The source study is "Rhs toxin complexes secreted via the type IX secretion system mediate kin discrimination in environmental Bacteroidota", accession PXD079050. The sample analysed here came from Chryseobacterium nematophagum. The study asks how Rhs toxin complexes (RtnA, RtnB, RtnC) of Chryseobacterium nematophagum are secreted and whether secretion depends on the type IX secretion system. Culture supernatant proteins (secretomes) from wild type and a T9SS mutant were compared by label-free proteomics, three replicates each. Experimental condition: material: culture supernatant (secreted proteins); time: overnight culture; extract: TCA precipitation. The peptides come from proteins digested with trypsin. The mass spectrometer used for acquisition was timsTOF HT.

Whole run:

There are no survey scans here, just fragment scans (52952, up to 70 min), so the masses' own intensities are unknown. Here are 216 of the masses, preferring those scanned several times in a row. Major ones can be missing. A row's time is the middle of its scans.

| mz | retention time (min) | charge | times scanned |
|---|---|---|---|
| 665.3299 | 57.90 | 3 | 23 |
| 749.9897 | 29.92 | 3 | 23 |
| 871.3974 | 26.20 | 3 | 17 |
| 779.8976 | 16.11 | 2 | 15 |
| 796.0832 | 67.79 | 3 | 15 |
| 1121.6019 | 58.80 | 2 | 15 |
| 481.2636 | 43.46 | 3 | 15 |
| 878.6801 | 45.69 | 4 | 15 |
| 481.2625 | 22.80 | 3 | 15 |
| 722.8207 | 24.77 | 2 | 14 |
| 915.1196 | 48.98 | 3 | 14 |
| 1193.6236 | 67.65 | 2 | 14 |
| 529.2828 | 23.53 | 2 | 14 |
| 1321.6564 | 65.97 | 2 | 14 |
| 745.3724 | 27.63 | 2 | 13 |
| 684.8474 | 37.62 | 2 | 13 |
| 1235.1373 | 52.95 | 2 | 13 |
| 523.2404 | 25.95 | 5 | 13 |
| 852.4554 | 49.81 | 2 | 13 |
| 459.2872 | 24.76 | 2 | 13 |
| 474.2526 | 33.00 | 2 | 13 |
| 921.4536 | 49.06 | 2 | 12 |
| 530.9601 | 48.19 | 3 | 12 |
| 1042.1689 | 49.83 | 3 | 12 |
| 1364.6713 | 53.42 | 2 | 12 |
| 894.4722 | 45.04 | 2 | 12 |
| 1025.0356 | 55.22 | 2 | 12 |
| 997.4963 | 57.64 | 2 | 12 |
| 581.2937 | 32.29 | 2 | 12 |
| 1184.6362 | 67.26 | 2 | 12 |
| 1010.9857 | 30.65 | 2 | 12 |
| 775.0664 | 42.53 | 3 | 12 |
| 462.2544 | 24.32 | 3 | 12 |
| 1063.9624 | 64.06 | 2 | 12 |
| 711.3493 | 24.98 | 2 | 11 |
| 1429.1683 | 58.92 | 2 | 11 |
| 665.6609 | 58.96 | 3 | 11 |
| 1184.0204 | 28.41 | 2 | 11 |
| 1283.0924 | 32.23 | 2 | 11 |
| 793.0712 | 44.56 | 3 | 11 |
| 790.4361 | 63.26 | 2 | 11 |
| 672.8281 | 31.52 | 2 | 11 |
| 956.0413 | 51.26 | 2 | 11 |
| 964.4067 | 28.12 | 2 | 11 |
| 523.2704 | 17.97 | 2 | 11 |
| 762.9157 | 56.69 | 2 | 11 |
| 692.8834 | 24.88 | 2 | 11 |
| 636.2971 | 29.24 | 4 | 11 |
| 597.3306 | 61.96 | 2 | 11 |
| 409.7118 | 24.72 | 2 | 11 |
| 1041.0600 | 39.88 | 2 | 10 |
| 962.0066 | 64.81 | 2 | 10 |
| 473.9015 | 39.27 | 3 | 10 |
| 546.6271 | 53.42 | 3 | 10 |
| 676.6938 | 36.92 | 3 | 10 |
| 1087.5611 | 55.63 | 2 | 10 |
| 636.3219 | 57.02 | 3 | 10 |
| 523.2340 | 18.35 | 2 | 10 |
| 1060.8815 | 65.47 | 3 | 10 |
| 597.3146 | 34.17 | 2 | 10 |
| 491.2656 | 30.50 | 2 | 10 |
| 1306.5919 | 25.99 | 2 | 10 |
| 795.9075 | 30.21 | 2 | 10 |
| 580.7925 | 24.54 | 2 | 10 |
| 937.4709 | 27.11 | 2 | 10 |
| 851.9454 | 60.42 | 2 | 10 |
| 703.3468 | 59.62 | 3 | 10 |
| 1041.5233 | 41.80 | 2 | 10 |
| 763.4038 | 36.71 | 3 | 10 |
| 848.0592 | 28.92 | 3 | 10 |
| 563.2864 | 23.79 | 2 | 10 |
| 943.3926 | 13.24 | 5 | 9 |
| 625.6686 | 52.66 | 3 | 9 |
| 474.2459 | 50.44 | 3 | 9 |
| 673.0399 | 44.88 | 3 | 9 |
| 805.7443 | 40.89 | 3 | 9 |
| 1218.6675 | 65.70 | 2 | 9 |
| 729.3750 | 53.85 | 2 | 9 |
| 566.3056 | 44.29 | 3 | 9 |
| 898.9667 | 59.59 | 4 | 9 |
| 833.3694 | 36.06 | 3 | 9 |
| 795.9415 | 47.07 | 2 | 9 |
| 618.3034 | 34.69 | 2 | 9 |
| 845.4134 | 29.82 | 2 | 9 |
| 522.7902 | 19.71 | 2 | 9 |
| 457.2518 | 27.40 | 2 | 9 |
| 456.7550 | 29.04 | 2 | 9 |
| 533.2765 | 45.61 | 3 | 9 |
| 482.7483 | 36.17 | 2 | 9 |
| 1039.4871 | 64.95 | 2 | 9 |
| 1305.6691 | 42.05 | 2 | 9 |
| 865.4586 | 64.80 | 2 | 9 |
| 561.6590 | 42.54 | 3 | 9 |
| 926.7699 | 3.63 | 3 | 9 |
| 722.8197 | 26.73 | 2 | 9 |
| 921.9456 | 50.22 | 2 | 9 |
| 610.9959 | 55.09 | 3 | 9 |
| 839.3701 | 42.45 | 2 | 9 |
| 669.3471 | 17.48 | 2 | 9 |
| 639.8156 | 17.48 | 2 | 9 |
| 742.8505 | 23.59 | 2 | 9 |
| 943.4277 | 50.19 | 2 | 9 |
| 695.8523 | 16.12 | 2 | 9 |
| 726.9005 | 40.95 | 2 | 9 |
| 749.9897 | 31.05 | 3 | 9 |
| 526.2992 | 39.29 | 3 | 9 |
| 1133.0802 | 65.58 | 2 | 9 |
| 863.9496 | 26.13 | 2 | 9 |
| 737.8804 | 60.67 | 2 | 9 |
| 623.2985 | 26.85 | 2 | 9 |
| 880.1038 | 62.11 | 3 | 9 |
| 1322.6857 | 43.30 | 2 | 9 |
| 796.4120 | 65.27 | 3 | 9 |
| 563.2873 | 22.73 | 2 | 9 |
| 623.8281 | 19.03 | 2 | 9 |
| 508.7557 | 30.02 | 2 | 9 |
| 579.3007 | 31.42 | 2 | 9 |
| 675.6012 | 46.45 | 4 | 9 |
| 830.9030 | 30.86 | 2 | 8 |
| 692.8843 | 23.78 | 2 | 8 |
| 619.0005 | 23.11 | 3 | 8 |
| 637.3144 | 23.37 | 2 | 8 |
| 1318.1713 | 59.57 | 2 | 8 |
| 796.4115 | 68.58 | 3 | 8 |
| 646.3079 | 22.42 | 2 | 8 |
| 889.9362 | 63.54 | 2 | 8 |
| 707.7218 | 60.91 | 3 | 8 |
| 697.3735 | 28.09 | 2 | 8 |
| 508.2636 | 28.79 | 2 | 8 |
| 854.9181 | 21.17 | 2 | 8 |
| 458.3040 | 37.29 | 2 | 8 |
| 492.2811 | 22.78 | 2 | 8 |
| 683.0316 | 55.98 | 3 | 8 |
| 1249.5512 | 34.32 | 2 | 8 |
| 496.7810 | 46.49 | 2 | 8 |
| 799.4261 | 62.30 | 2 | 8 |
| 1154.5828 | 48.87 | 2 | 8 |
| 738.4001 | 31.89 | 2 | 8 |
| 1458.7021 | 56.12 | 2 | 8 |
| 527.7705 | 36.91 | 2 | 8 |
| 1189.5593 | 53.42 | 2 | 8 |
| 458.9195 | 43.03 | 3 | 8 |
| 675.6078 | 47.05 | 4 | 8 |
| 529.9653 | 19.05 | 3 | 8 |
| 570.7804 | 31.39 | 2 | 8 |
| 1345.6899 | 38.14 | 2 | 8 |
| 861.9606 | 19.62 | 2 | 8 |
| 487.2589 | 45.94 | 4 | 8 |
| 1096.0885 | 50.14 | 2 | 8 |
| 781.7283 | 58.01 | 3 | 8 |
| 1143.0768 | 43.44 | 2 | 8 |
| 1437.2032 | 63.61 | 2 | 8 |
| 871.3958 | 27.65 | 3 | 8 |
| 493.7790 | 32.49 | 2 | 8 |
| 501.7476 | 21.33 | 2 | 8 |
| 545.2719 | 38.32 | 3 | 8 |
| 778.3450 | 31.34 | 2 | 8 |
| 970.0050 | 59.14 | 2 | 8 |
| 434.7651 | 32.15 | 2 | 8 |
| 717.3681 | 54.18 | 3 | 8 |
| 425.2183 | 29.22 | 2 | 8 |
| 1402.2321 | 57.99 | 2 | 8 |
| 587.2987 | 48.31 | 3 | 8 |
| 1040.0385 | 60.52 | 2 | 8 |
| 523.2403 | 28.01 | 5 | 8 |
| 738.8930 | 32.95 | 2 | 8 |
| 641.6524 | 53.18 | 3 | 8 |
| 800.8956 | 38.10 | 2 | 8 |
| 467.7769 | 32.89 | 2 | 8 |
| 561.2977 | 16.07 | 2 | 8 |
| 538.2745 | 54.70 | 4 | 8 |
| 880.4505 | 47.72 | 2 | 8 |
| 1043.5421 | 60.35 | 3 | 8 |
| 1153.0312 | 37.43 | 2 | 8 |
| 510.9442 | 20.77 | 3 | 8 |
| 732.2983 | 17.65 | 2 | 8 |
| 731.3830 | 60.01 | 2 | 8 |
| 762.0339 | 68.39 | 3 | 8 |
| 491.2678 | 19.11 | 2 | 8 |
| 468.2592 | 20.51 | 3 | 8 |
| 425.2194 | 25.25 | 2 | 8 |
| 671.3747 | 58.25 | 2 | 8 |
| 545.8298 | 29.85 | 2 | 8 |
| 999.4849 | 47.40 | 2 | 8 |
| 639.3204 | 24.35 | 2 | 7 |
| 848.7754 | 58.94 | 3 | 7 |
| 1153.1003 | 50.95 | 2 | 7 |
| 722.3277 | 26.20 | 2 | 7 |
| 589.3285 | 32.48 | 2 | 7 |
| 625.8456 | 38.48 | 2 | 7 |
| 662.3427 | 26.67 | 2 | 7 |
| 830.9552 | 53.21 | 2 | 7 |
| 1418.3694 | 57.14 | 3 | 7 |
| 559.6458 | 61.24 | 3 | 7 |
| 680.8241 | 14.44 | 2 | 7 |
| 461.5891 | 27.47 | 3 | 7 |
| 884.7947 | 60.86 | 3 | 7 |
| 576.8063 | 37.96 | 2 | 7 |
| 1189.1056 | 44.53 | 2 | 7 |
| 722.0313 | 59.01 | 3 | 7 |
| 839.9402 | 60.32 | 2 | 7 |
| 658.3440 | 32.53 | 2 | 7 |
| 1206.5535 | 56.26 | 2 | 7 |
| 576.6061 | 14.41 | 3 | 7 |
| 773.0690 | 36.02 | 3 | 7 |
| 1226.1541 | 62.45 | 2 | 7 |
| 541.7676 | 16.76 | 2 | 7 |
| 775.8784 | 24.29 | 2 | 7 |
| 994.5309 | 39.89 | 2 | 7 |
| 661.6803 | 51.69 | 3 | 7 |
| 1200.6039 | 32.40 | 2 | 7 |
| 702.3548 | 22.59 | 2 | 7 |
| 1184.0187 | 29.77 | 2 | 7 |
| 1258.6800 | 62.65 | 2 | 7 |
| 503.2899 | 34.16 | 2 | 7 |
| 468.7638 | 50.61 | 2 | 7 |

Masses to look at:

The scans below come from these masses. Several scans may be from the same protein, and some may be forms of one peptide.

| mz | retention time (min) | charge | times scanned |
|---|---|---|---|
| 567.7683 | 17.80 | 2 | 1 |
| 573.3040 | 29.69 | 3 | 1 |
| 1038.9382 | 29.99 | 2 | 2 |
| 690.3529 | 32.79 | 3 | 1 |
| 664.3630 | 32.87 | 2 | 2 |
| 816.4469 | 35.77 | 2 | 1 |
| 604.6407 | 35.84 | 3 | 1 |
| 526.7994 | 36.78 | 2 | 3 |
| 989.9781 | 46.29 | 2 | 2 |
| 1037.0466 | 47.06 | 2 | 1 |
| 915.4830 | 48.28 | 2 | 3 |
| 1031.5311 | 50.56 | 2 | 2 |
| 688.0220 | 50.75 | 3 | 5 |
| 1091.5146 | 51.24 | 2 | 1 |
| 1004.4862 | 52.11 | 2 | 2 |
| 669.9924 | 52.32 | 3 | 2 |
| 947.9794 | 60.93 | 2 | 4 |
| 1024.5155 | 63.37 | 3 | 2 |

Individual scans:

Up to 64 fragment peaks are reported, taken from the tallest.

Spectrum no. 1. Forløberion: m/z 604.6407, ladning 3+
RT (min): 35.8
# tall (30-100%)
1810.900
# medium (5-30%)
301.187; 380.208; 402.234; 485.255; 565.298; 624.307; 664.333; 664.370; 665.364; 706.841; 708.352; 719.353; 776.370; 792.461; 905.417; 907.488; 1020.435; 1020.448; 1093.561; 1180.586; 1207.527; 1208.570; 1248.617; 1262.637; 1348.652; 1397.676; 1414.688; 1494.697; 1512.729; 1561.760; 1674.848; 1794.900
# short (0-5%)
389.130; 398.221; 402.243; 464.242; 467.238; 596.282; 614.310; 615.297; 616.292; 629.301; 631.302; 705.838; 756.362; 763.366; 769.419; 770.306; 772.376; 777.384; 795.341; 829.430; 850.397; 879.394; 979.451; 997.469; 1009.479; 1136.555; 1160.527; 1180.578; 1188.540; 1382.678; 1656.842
Candidate: HLFSFSGEDKVYTPGK - 99%
From: Nitrilase family protein (D1632_01385, A0A3M7LEY3)
Explained peaks: {"301.187": "y3", "402.234": "y4", "565.298": "y5", "664.370": "y6", "792.461": "y7", "907.488": "y8", "1093.561": "y10", "1180.586": "y11", "664.333": "y12^2+", "1414.688": "y13", "1561.760": "y14", "1674.848": "y15", "398.221": "b3", "485.255": "b4", "719.353": "b6", "776.370": "b7", "905.417": "b8", "1020.448": "b9", "624.307": "b11^2+", "705.838": "b12^2+", "756.362": "b13^2+", "1397.676": "y13-17", "772.376": "y14-18^2+", "1656.842": "y15-18", "380.208": "b3-18", "467.238": "b4-18", "614.310": "b5-18", "615.297": "b11-18^2+", "1494.697": "b13-17", "389.130": "internal SGED"}

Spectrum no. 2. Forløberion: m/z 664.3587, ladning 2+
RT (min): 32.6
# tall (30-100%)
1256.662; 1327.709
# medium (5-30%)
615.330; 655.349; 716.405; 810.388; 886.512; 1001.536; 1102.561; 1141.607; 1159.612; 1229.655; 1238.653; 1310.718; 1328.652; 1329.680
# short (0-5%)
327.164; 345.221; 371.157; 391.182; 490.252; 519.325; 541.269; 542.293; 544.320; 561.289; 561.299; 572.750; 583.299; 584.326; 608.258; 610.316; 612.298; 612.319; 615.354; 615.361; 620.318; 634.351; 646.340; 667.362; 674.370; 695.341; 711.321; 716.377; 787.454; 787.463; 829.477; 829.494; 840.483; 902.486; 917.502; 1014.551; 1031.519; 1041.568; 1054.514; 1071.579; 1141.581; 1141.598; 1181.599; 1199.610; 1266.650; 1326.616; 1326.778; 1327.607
Candidate: APGTDGLTAQALGR - 99%
From: Luciferase-like monooxygenase (D1631_16080, A0A3M7TJP9)
Explained peaks: {"345.221": "y3", "544.320": "y5", "615.354": "y6", "716.405": "y7", "829.494": "y8", "886.512": "y9", "1001.536": "y10", "1159.612": "y12", "1256.662": "y13", "327.164": "b4", "612.298": "b7", "1141.598": "y12-18", "1238.653": "y13-18", "620.318": "y13-17^2+", "695.341": "b8-18", "655.349": "prec-18^2+", "371.157": "internal PGTD"}

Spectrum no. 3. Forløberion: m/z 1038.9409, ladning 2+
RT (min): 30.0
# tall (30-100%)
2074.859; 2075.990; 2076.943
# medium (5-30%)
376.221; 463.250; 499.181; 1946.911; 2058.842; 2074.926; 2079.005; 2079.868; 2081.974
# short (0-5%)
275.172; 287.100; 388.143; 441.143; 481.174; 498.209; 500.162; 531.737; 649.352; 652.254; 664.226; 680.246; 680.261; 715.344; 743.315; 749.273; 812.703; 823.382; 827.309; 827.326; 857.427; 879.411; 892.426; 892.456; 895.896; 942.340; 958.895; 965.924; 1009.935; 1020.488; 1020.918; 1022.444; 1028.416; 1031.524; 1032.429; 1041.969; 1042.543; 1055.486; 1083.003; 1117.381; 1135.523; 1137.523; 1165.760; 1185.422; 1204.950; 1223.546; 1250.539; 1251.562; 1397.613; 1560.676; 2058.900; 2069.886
Candidate: DGNTEYFDNEDQSVSTGAK - 99%
From: DUF1398 domain-containing protein (D1631_09055, A0A3M7TIM4)
Explained peaks: {"275.172": "y3", "376.221": "y4", "463.250": "y5", "649.352": "y7", "892.426": "y9", "1135.523": "y11", "1250.539": "y12", "1397.613": "y13", "1560.676": "y14", "895.896": "y16^2+", "287.100": "b3", "388.143": "b4", "680.246": "b6", "827.326": "b7", "942.340": "b8", "1185.422": "b10", "499.181": "b5-18", "500.162": "b5-17", "652.254": "a6"}

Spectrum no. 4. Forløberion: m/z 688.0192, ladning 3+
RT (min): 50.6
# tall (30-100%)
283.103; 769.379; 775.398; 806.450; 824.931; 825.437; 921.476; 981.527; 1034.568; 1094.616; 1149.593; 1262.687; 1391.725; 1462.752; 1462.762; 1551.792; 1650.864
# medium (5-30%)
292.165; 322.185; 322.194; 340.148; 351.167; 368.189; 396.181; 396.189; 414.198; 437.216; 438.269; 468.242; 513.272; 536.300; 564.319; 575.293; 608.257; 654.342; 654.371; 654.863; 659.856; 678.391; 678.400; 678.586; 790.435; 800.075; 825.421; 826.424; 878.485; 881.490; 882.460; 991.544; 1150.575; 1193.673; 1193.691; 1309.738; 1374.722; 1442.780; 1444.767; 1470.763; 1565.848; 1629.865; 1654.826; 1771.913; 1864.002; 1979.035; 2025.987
Candidate: EGNIVSAELDIDQLKDFR - 99%
From: Nitrilase family protein (D1632_01385, A0A3M7LEY3)
Explained peaks: {"322.185": "y2", "437.216": "y3", "678.391": "y5", "806.450": "y6", "921.476": "y7", "1034.568": "y8", "1149.593": "y9", "575.293": "y9^2+", "1262.687": "y10", "1391.725": "y11", "1462.752": "y12", "775.398": "y13^2+", "824.931": "y14^2+", "881.490": "y15^2+", "414.198": "b4", "513.272": "b5", "1444.767": "y12-18", "283.103": "b3-18", "396.189": "b4-18", "825.437": "y14^2+ 13C"}

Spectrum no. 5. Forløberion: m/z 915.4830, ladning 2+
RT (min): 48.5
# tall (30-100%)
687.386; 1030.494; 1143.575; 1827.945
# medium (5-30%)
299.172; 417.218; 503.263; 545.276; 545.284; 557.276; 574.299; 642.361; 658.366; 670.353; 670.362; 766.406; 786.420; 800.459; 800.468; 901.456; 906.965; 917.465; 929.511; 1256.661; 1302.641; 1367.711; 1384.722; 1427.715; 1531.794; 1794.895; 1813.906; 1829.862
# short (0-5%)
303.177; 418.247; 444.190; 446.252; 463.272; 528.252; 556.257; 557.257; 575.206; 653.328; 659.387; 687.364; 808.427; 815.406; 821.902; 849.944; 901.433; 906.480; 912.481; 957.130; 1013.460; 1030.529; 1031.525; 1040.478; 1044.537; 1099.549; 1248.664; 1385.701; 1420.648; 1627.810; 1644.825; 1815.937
Candidate: LANFQLIEDQLQNQR - 99%
From: Nitrilase family protein (D1632_01385, A0A3M7LEY3)
Explained peaks: {"303.177": "y2", "417.218": "y3", "545.276": "y4", "658.366": "y5", "786.420": "y6", "901.456": "y7", "1030.494": "y8", "1143.575": "y9", "1256.661": "y10", "1384.722": "y11", "1531.794": "y12", "766.406": "y12^2+", "299.172": "b3", "574.299": "b5", "687.386": "b6", "800.468": "b7", "929.511": "b8", "1044.537": "b9", "528.252": "y4-17", "1013.460": "y8-17", "1367.711": "y11-17", "1627.810": "y13-18", "849.944": "y14-18^2+", "557.276": "b5-17", "670.353": "b6-17", "912.481": "b8-17", "659.387": "a6", "906.480": "prec-18^2+", "906.965": "prec-17^2+", "503.263": "internal NFQL"}

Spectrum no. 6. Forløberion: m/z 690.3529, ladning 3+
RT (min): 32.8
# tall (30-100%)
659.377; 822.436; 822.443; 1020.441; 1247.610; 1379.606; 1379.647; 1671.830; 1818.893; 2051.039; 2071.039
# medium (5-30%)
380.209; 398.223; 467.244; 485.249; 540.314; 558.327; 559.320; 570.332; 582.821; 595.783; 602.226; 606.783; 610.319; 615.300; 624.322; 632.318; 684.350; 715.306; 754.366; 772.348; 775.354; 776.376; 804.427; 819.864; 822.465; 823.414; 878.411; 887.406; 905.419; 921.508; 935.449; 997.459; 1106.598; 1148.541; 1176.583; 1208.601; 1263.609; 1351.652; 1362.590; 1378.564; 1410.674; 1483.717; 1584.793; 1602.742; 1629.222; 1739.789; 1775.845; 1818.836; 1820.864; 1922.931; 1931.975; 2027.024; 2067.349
Against scan 1, the neutral mass is about 257.14 Da heavier. The peaks in common include that scan's b3, b4, b7, b8 and b9. Moved by the same mass: that scan's y3 to 558.327 (y5 here), y4 to 659.377 (y6 here), y5 to 822.436 (y7 here), y6 to 921.508 (y8 here), y13 to 1671.830 (y15 here).
Candidate: HLFSFSGEDKVYTPGKEK - 99%
From: Nitrilase family protein (D1632_01385, A0A3M7LEY3)
Explained peaks: {"558.327": "y5", "659.377": "y6", "822.436": "y7", "921.508": "y8", "582.821": "y10^2+", "1584.793": "y14", "1671.830": "y15", "1818.893": "y16", "1931.975": "y17", "398.223": "b3", "485.249": "b4", "632.318": "b5", "776.376": "b7", "905.419": "b8", "1020.441": "b9", "1148.541": "b10", "1247.610": "b11", "1410.674": "b12", "1922.931": "b17", "540.314": "y5-18", "804.427": "y7-18", "380.209": "b3-18", "467.244": "b4-18", "887.406": "b8-18", "615.300": "b11-18^2+", "684.350": "prec-18^3+"}

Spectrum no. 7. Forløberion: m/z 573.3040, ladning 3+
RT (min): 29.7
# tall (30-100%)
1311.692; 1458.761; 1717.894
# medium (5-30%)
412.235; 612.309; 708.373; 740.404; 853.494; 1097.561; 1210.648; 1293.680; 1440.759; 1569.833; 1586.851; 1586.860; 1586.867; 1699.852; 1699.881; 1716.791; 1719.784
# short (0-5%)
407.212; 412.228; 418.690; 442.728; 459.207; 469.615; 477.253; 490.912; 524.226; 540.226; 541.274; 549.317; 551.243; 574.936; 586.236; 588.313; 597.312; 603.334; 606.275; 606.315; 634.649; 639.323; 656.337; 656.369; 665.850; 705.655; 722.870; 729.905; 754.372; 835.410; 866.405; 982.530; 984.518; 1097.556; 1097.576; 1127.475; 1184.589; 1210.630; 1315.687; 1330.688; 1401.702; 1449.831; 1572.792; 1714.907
Candidate: MKFTIDEIKAEHQK - 99%
From: DUF1398 domain-containing protein (D1631_09055, A0A3M7TIM4)
Explained peaks: {"412.228": "y3", "541.274": "y4", "612.309": "y5", "740.404": "y6", "853.494": "y7", "982.530": "y8", "1097.561": "y9", "1210.648": "y10", "1311.692": "y11", "656.337": "y11^2+", "1458.761": "y12", "1586.851": "y13", "407.212": "b3", "597.312": "y10-17^2+", "1293.680": "y11-18", "1440.759": "y12-18", "1569.833": "y13-17", "603.334": "b5-18", "1717.894": "prec", "459.207": "internal TIDE"}

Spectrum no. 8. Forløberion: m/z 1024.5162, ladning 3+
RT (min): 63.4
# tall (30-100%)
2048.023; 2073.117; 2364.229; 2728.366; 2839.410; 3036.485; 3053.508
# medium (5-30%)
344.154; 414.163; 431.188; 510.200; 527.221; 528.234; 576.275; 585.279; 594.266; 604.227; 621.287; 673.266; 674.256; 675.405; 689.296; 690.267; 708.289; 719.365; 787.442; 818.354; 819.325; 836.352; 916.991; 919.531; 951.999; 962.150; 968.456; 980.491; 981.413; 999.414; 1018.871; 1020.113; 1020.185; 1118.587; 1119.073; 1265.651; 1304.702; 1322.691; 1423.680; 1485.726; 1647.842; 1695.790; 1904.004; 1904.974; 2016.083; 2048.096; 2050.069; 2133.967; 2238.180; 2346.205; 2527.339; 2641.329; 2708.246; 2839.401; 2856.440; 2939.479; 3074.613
Candidate: NTQSNYQYGLAALTEVLDTENALTDAKK - 90%
From: TolC family protein (D1632_12130, A0A3M7L6L6)
Explained peaks: {"675.405": "y6", "1647.842": "y15", "951.999": "y18^2+", "2016.083": "y19", "2073.117": "y20", "1118.587": "y21^2+", "2364.229": "y22", "2641.329": "y24", "2728.366": "y25", "2856.440": "y26", "344.154": "b3", "431.188": "b4", "708.289": "b6", "836.352": "b7", "999.414": "b8", "2346.205": "y22-18", "2839.401": "y26-17", "2939.479": "y27-18", "414.163": "b4-17", "527.221": "b5-18", "819.325": "b7-17", "981.413": "b8-18", "2708.246": "b25-18"}

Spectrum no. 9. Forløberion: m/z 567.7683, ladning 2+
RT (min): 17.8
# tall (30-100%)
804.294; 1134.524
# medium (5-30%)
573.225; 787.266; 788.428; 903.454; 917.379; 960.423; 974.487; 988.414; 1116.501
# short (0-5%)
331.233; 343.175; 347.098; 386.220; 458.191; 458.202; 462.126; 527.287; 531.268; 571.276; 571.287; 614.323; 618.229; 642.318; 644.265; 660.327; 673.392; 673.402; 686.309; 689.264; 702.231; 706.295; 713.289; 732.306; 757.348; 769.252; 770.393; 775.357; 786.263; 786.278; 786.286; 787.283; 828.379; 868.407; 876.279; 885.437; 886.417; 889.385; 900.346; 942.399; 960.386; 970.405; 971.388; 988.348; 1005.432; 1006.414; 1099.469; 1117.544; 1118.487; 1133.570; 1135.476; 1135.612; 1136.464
Candidate: unassigned

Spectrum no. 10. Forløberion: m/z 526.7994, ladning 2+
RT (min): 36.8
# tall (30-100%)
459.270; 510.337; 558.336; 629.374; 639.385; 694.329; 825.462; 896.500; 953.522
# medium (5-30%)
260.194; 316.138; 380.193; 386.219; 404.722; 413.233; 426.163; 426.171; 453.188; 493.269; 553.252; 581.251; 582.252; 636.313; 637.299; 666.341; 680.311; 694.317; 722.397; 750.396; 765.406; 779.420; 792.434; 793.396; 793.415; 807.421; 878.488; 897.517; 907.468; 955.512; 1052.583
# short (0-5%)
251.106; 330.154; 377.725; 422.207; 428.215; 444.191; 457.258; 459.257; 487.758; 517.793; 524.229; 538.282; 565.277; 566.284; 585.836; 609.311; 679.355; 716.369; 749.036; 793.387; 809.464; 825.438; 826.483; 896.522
Candidate: VGAWEHLLK - 99%
From: Nitrilase family protein (D1632_01385, A0A3M7LEY3)
Explained peaks: {"260.194": "y2", "510.337": "y4", "639.385": "y5", "825.462": "y6", "413.233": "y6^2+", "896.500": "y7", "953.522": "y8", "680.311": "b6", "793.396": "b7", "404.722": "y6-17^2+", "878.488": "y7-18", "765.406": "a7", "517.793": "prec-18^2+", "1052.583": "prec", "380.193": "internal EHL", "453.188": "internal WEH"}
Apparently also in the isolation window: FDYAVGGLGR/2 at m/z 527.77, with b3 426.163, y5 459.270, y6 558.336, y7 629.374, y8 792.434

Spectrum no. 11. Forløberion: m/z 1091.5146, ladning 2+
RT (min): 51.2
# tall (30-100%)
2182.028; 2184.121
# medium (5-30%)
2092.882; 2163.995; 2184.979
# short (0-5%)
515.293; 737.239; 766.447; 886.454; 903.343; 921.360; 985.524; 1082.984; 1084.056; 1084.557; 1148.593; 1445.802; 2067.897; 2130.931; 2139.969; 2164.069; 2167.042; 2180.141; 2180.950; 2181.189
Candidate: NNDDYDAILYVANWPDKR - 90%
From: Nitrilase family protein (D1632_01385, A0A3M7LEY3)
Explained peaks: {"515.293": "y4", "886.454": "y7", "985.524": "y8", "1148.593": "y9", "1445.802": "y12", "737.239": "b6", "921.360": "b8", "903.343": "b8-18", "2182.028": "prec"}

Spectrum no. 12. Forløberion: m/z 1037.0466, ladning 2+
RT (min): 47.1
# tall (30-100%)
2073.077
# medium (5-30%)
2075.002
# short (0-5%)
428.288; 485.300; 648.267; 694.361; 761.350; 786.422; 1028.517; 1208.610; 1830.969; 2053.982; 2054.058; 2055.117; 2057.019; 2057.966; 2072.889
Candidate: DKLANFQLIEDQLQNQR - 60%
From: Nitrilase family protein (D1632_01385, A0A3M7LEY3), if the peptide is right
Explained peaks: {"786.422": "y6", "1028.517": "prec-17^2+", "2073.077": "prec"}
Apparently also in the isolation window: NADEFALTYDTSGTVGPAIK/2 at m/z 1035.51, with y4 428.288, b6 648.267, b7 761.350, y12 1208.610

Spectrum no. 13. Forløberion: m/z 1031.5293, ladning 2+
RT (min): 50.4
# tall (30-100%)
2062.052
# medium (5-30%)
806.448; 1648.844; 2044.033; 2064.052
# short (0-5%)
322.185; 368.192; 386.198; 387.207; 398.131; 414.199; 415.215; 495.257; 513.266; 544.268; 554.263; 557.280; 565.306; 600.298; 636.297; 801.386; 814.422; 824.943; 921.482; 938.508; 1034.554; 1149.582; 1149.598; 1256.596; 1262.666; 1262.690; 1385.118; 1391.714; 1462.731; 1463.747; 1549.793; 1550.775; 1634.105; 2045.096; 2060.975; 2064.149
Same neutral mass as scan 4, at another charge and at about the same time. The peaks in common include that scan's y6, y7, y8, y9, y10, y11, y12 and y14^2+.
Candidate: EGNIVSAELDIDQLKDFR - 99%
From: Nitrilase family protein (D1632_01385, A0A3M7LEY3)
Explained peaks: {"322.185": "y2", "565.306": "y4", "806.448": "y6", "921.482": "y7", "1034.554": "y8", "1149.582": "y9", "1262.666": "y10", "1391.714": "y11", "1462.731": "y12", "1549.793": "y13", "1648.844": "y14", "824.943": "y14^2+", "938.508": "y16^2+", "414.199": "b4", "513.266": "b5", "600.298": "b6", "1256.596": "b12", "495.257": "b5-18", "1463.747": "y12 13C"}

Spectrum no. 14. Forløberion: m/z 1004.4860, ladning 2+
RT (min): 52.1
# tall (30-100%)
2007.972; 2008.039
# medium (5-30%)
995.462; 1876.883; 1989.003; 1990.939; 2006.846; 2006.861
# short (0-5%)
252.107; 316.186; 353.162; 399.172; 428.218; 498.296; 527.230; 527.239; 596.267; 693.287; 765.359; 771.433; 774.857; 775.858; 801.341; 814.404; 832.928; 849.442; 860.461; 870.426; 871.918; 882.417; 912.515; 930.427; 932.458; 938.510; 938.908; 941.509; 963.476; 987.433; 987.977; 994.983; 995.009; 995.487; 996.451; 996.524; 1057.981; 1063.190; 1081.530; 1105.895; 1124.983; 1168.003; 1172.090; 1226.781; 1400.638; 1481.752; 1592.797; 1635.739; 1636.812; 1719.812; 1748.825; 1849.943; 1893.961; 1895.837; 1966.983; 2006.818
Candidate: NHFQFLNDRDNFSIQL - 90%
From: Nitrilase family protein (D1632_01385, A0A3M7LEY3)
Explained peaks: {"1481.752": "y12", "252.107": "b2", "527.239": "b4", "774.857": "b12^2+", "1635.739": "b13", "1748.825": "b14", "1876.883": "b15", "870.426": "y14-17^2+", "930.427": "b15-17^2+", "995.487": "prec-18^2+", "2007.972": "prec"}

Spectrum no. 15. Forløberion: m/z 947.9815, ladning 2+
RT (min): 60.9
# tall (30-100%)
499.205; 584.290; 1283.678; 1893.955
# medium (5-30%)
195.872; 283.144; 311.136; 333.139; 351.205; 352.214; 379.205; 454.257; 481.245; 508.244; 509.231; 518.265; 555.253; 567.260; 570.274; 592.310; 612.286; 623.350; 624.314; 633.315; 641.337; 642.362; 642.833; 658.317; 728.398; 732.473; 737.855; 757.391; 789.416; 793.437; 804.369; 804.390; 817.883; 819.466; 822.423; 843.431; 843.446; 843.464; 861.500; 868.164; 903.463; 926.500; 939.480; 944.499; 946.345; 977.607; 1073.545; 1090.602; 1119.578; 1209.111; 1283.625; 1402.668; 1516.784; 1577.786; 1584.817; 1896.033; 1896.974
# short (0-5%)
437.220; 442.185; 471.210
Candidate: FYMGIPIETPIELEDK - 99%
From: TolC family protein (D1632_12130, A0A3M7L6L6)
Explained peaks: {"633.315": "y5", "843.446": "y7", "944.499": "y8", "1073.545": "y9", "1283.678": "y11", "1584.817": "y14", "311.136": "b2", "442.185": "b3", "499.205": "b4", "612.286": "b5", "822.423": "b7", "926.500": "y8-18", "283.144": "a2", "471.210": "a4", "584.290": "a5", "939.480": "prec-17^2+"}

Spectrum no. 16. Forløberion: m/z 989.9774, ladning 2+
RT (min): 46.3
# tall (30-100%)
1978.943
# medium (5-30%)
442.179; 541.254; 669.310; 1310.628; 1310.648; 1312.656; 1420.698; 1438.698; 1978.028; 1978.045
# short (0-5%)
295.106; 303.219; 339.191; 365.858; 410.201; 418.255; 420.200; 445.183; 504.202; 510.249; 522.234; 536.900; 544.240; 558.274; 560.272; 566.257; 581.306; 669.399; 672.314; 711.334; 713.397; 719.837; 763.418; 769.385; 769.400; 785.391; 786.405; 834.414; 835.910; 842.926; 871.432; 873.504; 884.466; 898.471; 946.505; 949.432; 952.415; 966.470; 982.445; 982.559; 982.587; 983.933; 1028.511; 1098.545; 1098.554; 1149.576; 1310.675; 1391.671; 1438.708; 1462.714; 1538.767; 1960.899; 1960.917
Candidate: MYFVQPDAEIGFYDKR - 99%
From: Nitrilase family protein (D1632_01385, A0A3M7LEY3)
Explained peaks: {"303.219": "y2", "581.306": "y4", "785.391": "y6", "898.471": "y7", "1098.554": "y9", "1310.628": "y11", "1438.698": "y12", "769.385": "y13^2+", "842.926": "y14^2+", "295.106": "b2", "442.179": "b3", "541.254": "b4", "669.310": "b5", "952.415": "b8", "711.334": "y5-17", "1420.698": "y12-18", "834.414": "y14-17^2+", "1978.943": "prec"}

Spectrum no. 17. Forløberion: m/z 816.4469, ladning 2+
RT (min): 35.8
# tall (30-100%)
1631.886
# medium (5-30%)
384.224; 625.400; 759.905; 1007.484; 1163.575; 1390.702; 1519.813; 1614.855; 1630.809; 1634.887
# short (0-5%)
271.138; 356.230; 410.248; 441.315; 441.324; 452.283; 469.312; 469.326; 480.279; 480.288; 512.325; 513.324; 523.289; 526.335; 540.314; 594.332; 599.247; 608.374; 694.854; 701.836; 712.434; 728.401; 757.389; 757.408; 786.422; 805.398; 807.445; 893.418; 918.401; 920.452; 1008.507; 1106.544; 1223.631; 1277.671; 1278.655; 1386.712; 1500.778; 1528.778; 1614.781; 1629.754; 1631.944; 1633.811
Candidate: IKNLGVSYYNAYVK - 99%
From: DUF1398 domain-containing protein (D1631_09055, A0A3M7TIM4)
Explained peaks: {"480.279": "y4", "594.332": "y5", "757.389": "y6", "920.452": "y7", "1007.484": "y8", "1106.544": "y9", "1163.575": "y10", "1390.702": "y12", "759.905": "y13^2+", "356.230": "b3", "469.312": "b4", "526.335": "b5", "625.400": "b6", "712.434": "b7", "1223.631": "b11", "1386.712": "b12", "1500.778": "y13-18", "452.283": "b4-17", "608.374": "b6-17", "807.445": "prec-18^2+", "1631.886": "prec", "384.224": "internal NLGV"}

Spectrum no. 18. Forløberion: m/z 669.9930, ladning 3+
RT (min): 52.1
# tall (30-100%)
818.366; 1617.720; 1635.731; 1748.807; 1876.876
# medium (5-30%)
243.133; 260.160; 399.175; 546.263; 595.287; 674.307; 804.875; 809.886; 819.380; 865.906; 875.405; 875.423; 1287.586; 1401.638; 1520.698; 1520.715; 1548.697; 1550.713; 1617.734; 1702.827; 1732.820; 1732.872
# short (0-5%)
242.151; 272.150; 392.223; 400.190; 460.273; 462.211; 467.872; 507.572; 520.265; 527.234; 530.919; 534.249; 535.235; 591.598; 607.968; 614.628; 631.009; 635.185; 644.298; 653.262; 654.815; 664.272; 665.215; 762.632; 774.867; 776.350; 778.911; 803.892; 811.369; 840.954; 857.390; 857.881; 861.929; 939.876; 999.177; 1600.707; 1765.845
Same neutral mass as scan 14, at another charge and at about the same time. Shared peaks include that scan's b4, b12^2+, b13, b14 and b15.
Candidate: NHFQFLNDRDNFSIQL - 99%
From: Nitrilase family protein (D1632_01385, A0A3M7LEY3)
Explained peaks: {"260.160": "y2", "460.273": "y4", "399.175": "b3", "527.234": "b4", "674.307": "b5", "1287.586": "b10", "644.298": "b10^2+", "1401.638": "b11", "1548.697": "b12", "774.867": "b12^2+", "1635.731": "b13", "818.366": "b13^2+", "1748.807": "b14", "1876.876": "b15", "242.151": "y2-18", "243.133": "y2-17", "819.380": "y7-17", "1617.720": "b13-18", "865.906": "b14-18^2+", "1520.698": "a12"}

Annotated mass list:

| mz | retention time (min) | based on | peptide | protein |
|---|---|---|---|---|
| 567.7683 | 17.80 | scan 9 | unknown | - |
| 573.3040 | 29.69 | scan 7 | MKFTIDEIKAEHQK | DUF1398 domain-containing protein (A0A3M7TIM4) |
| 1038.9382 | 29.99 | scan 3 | DGNTEYFDNEDQSVSTGAK | DUF1398 domain-containing protein (A0A3M7TIM4) |
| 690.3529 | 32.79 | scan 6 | HLFSFSGEDKVYTPGKEK | Nitrilase family protein (A0A3M7LEY3) |
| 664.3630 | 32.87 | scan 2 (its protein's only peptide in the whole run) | APGTDGLTAQALGR | Luciferase-like monooxygenase (A0A3M7TJP9) (rests on one peptide) |
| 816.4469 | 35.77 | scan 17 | IKNLGVSYYNAYVK | DUF1398 domain-containing protein (A0A3M7TIM4) |
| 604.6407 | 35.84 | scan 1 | HLFSFSGEDKVYTPGK | Nitrilase family protein (A0A3M7LEY3) |
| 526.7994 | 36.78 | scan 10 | VGAWEHLLK | Nitrilase family protein (A0A3M7LEY3) |
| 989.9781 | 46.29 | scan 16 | MYFVQPDAEIGFYDKR | Nitrilase family protein (A0A3M7LEY3) |
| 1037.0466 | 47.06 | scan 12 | DKLANFQLIEDQLQNQR (uncertain) | Nitrilase family protein (A0A3M7LEY3), if the peptide is right |
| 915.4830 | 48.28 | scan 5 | LANFQLIEDQLQNQR | Nitrilase family protein (A0A3M7LEY3) |
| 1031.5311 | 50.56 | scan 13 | EGNIVSAELDIDQLKDFR | Nitrilase family protein (A0A3M7LEY3) |
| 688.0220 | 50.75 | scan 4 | EGNIVSAELDIDQLKDFR | Nitrilase family protein (A0A3M7LEY3) |
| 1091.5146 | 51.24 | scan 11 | NNDDYDAILYVANWPDKR | Nitrilase family protein (A0A3M7LEY3) |
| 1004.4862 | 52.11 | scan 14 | NHFQFLNDRDNFSIQL | Nitrilase family protein (A0A3M7LEY3) |
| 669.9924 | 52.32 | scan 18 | NHFQFLNDRDNFSIQL | Nitrilase family protein (A0A3M7LEY3) |
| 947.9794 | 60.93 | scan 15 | FYMGIPIETPIELEDK | TolC family protein (A0A3M7L6L6) |
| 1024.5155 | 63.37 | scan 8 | NTQSNYQYGLAALTEVLDTENALTDAKK | TolC family protein (A0A3M7L6L6) |

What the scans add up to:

- Scans 1, 4, 5, 6, 10, 11, 13, 14, 16 and 18: 8 peptides of Nitrilase family protein (D1632_01385, A0A3M7LEY3). These scans cover residues 16-30, 89-122, 148-174 and 217-250 of its 250 residues. Scan 12 may belong here too.
- Scans 3, 7 and 17: 3 peptides of DUF1398 domain-containing protein (D1631_09055, A0A3M7TIM4). These scans cover residues 1-14 and 28-60 of its 131 residues.
- Scans 8 and 15: 2 peptides of TolC family protein (D1632_12130, A0A3M7L6L6). These scans cover residues 232-247 and 399-426 of its 455 residues.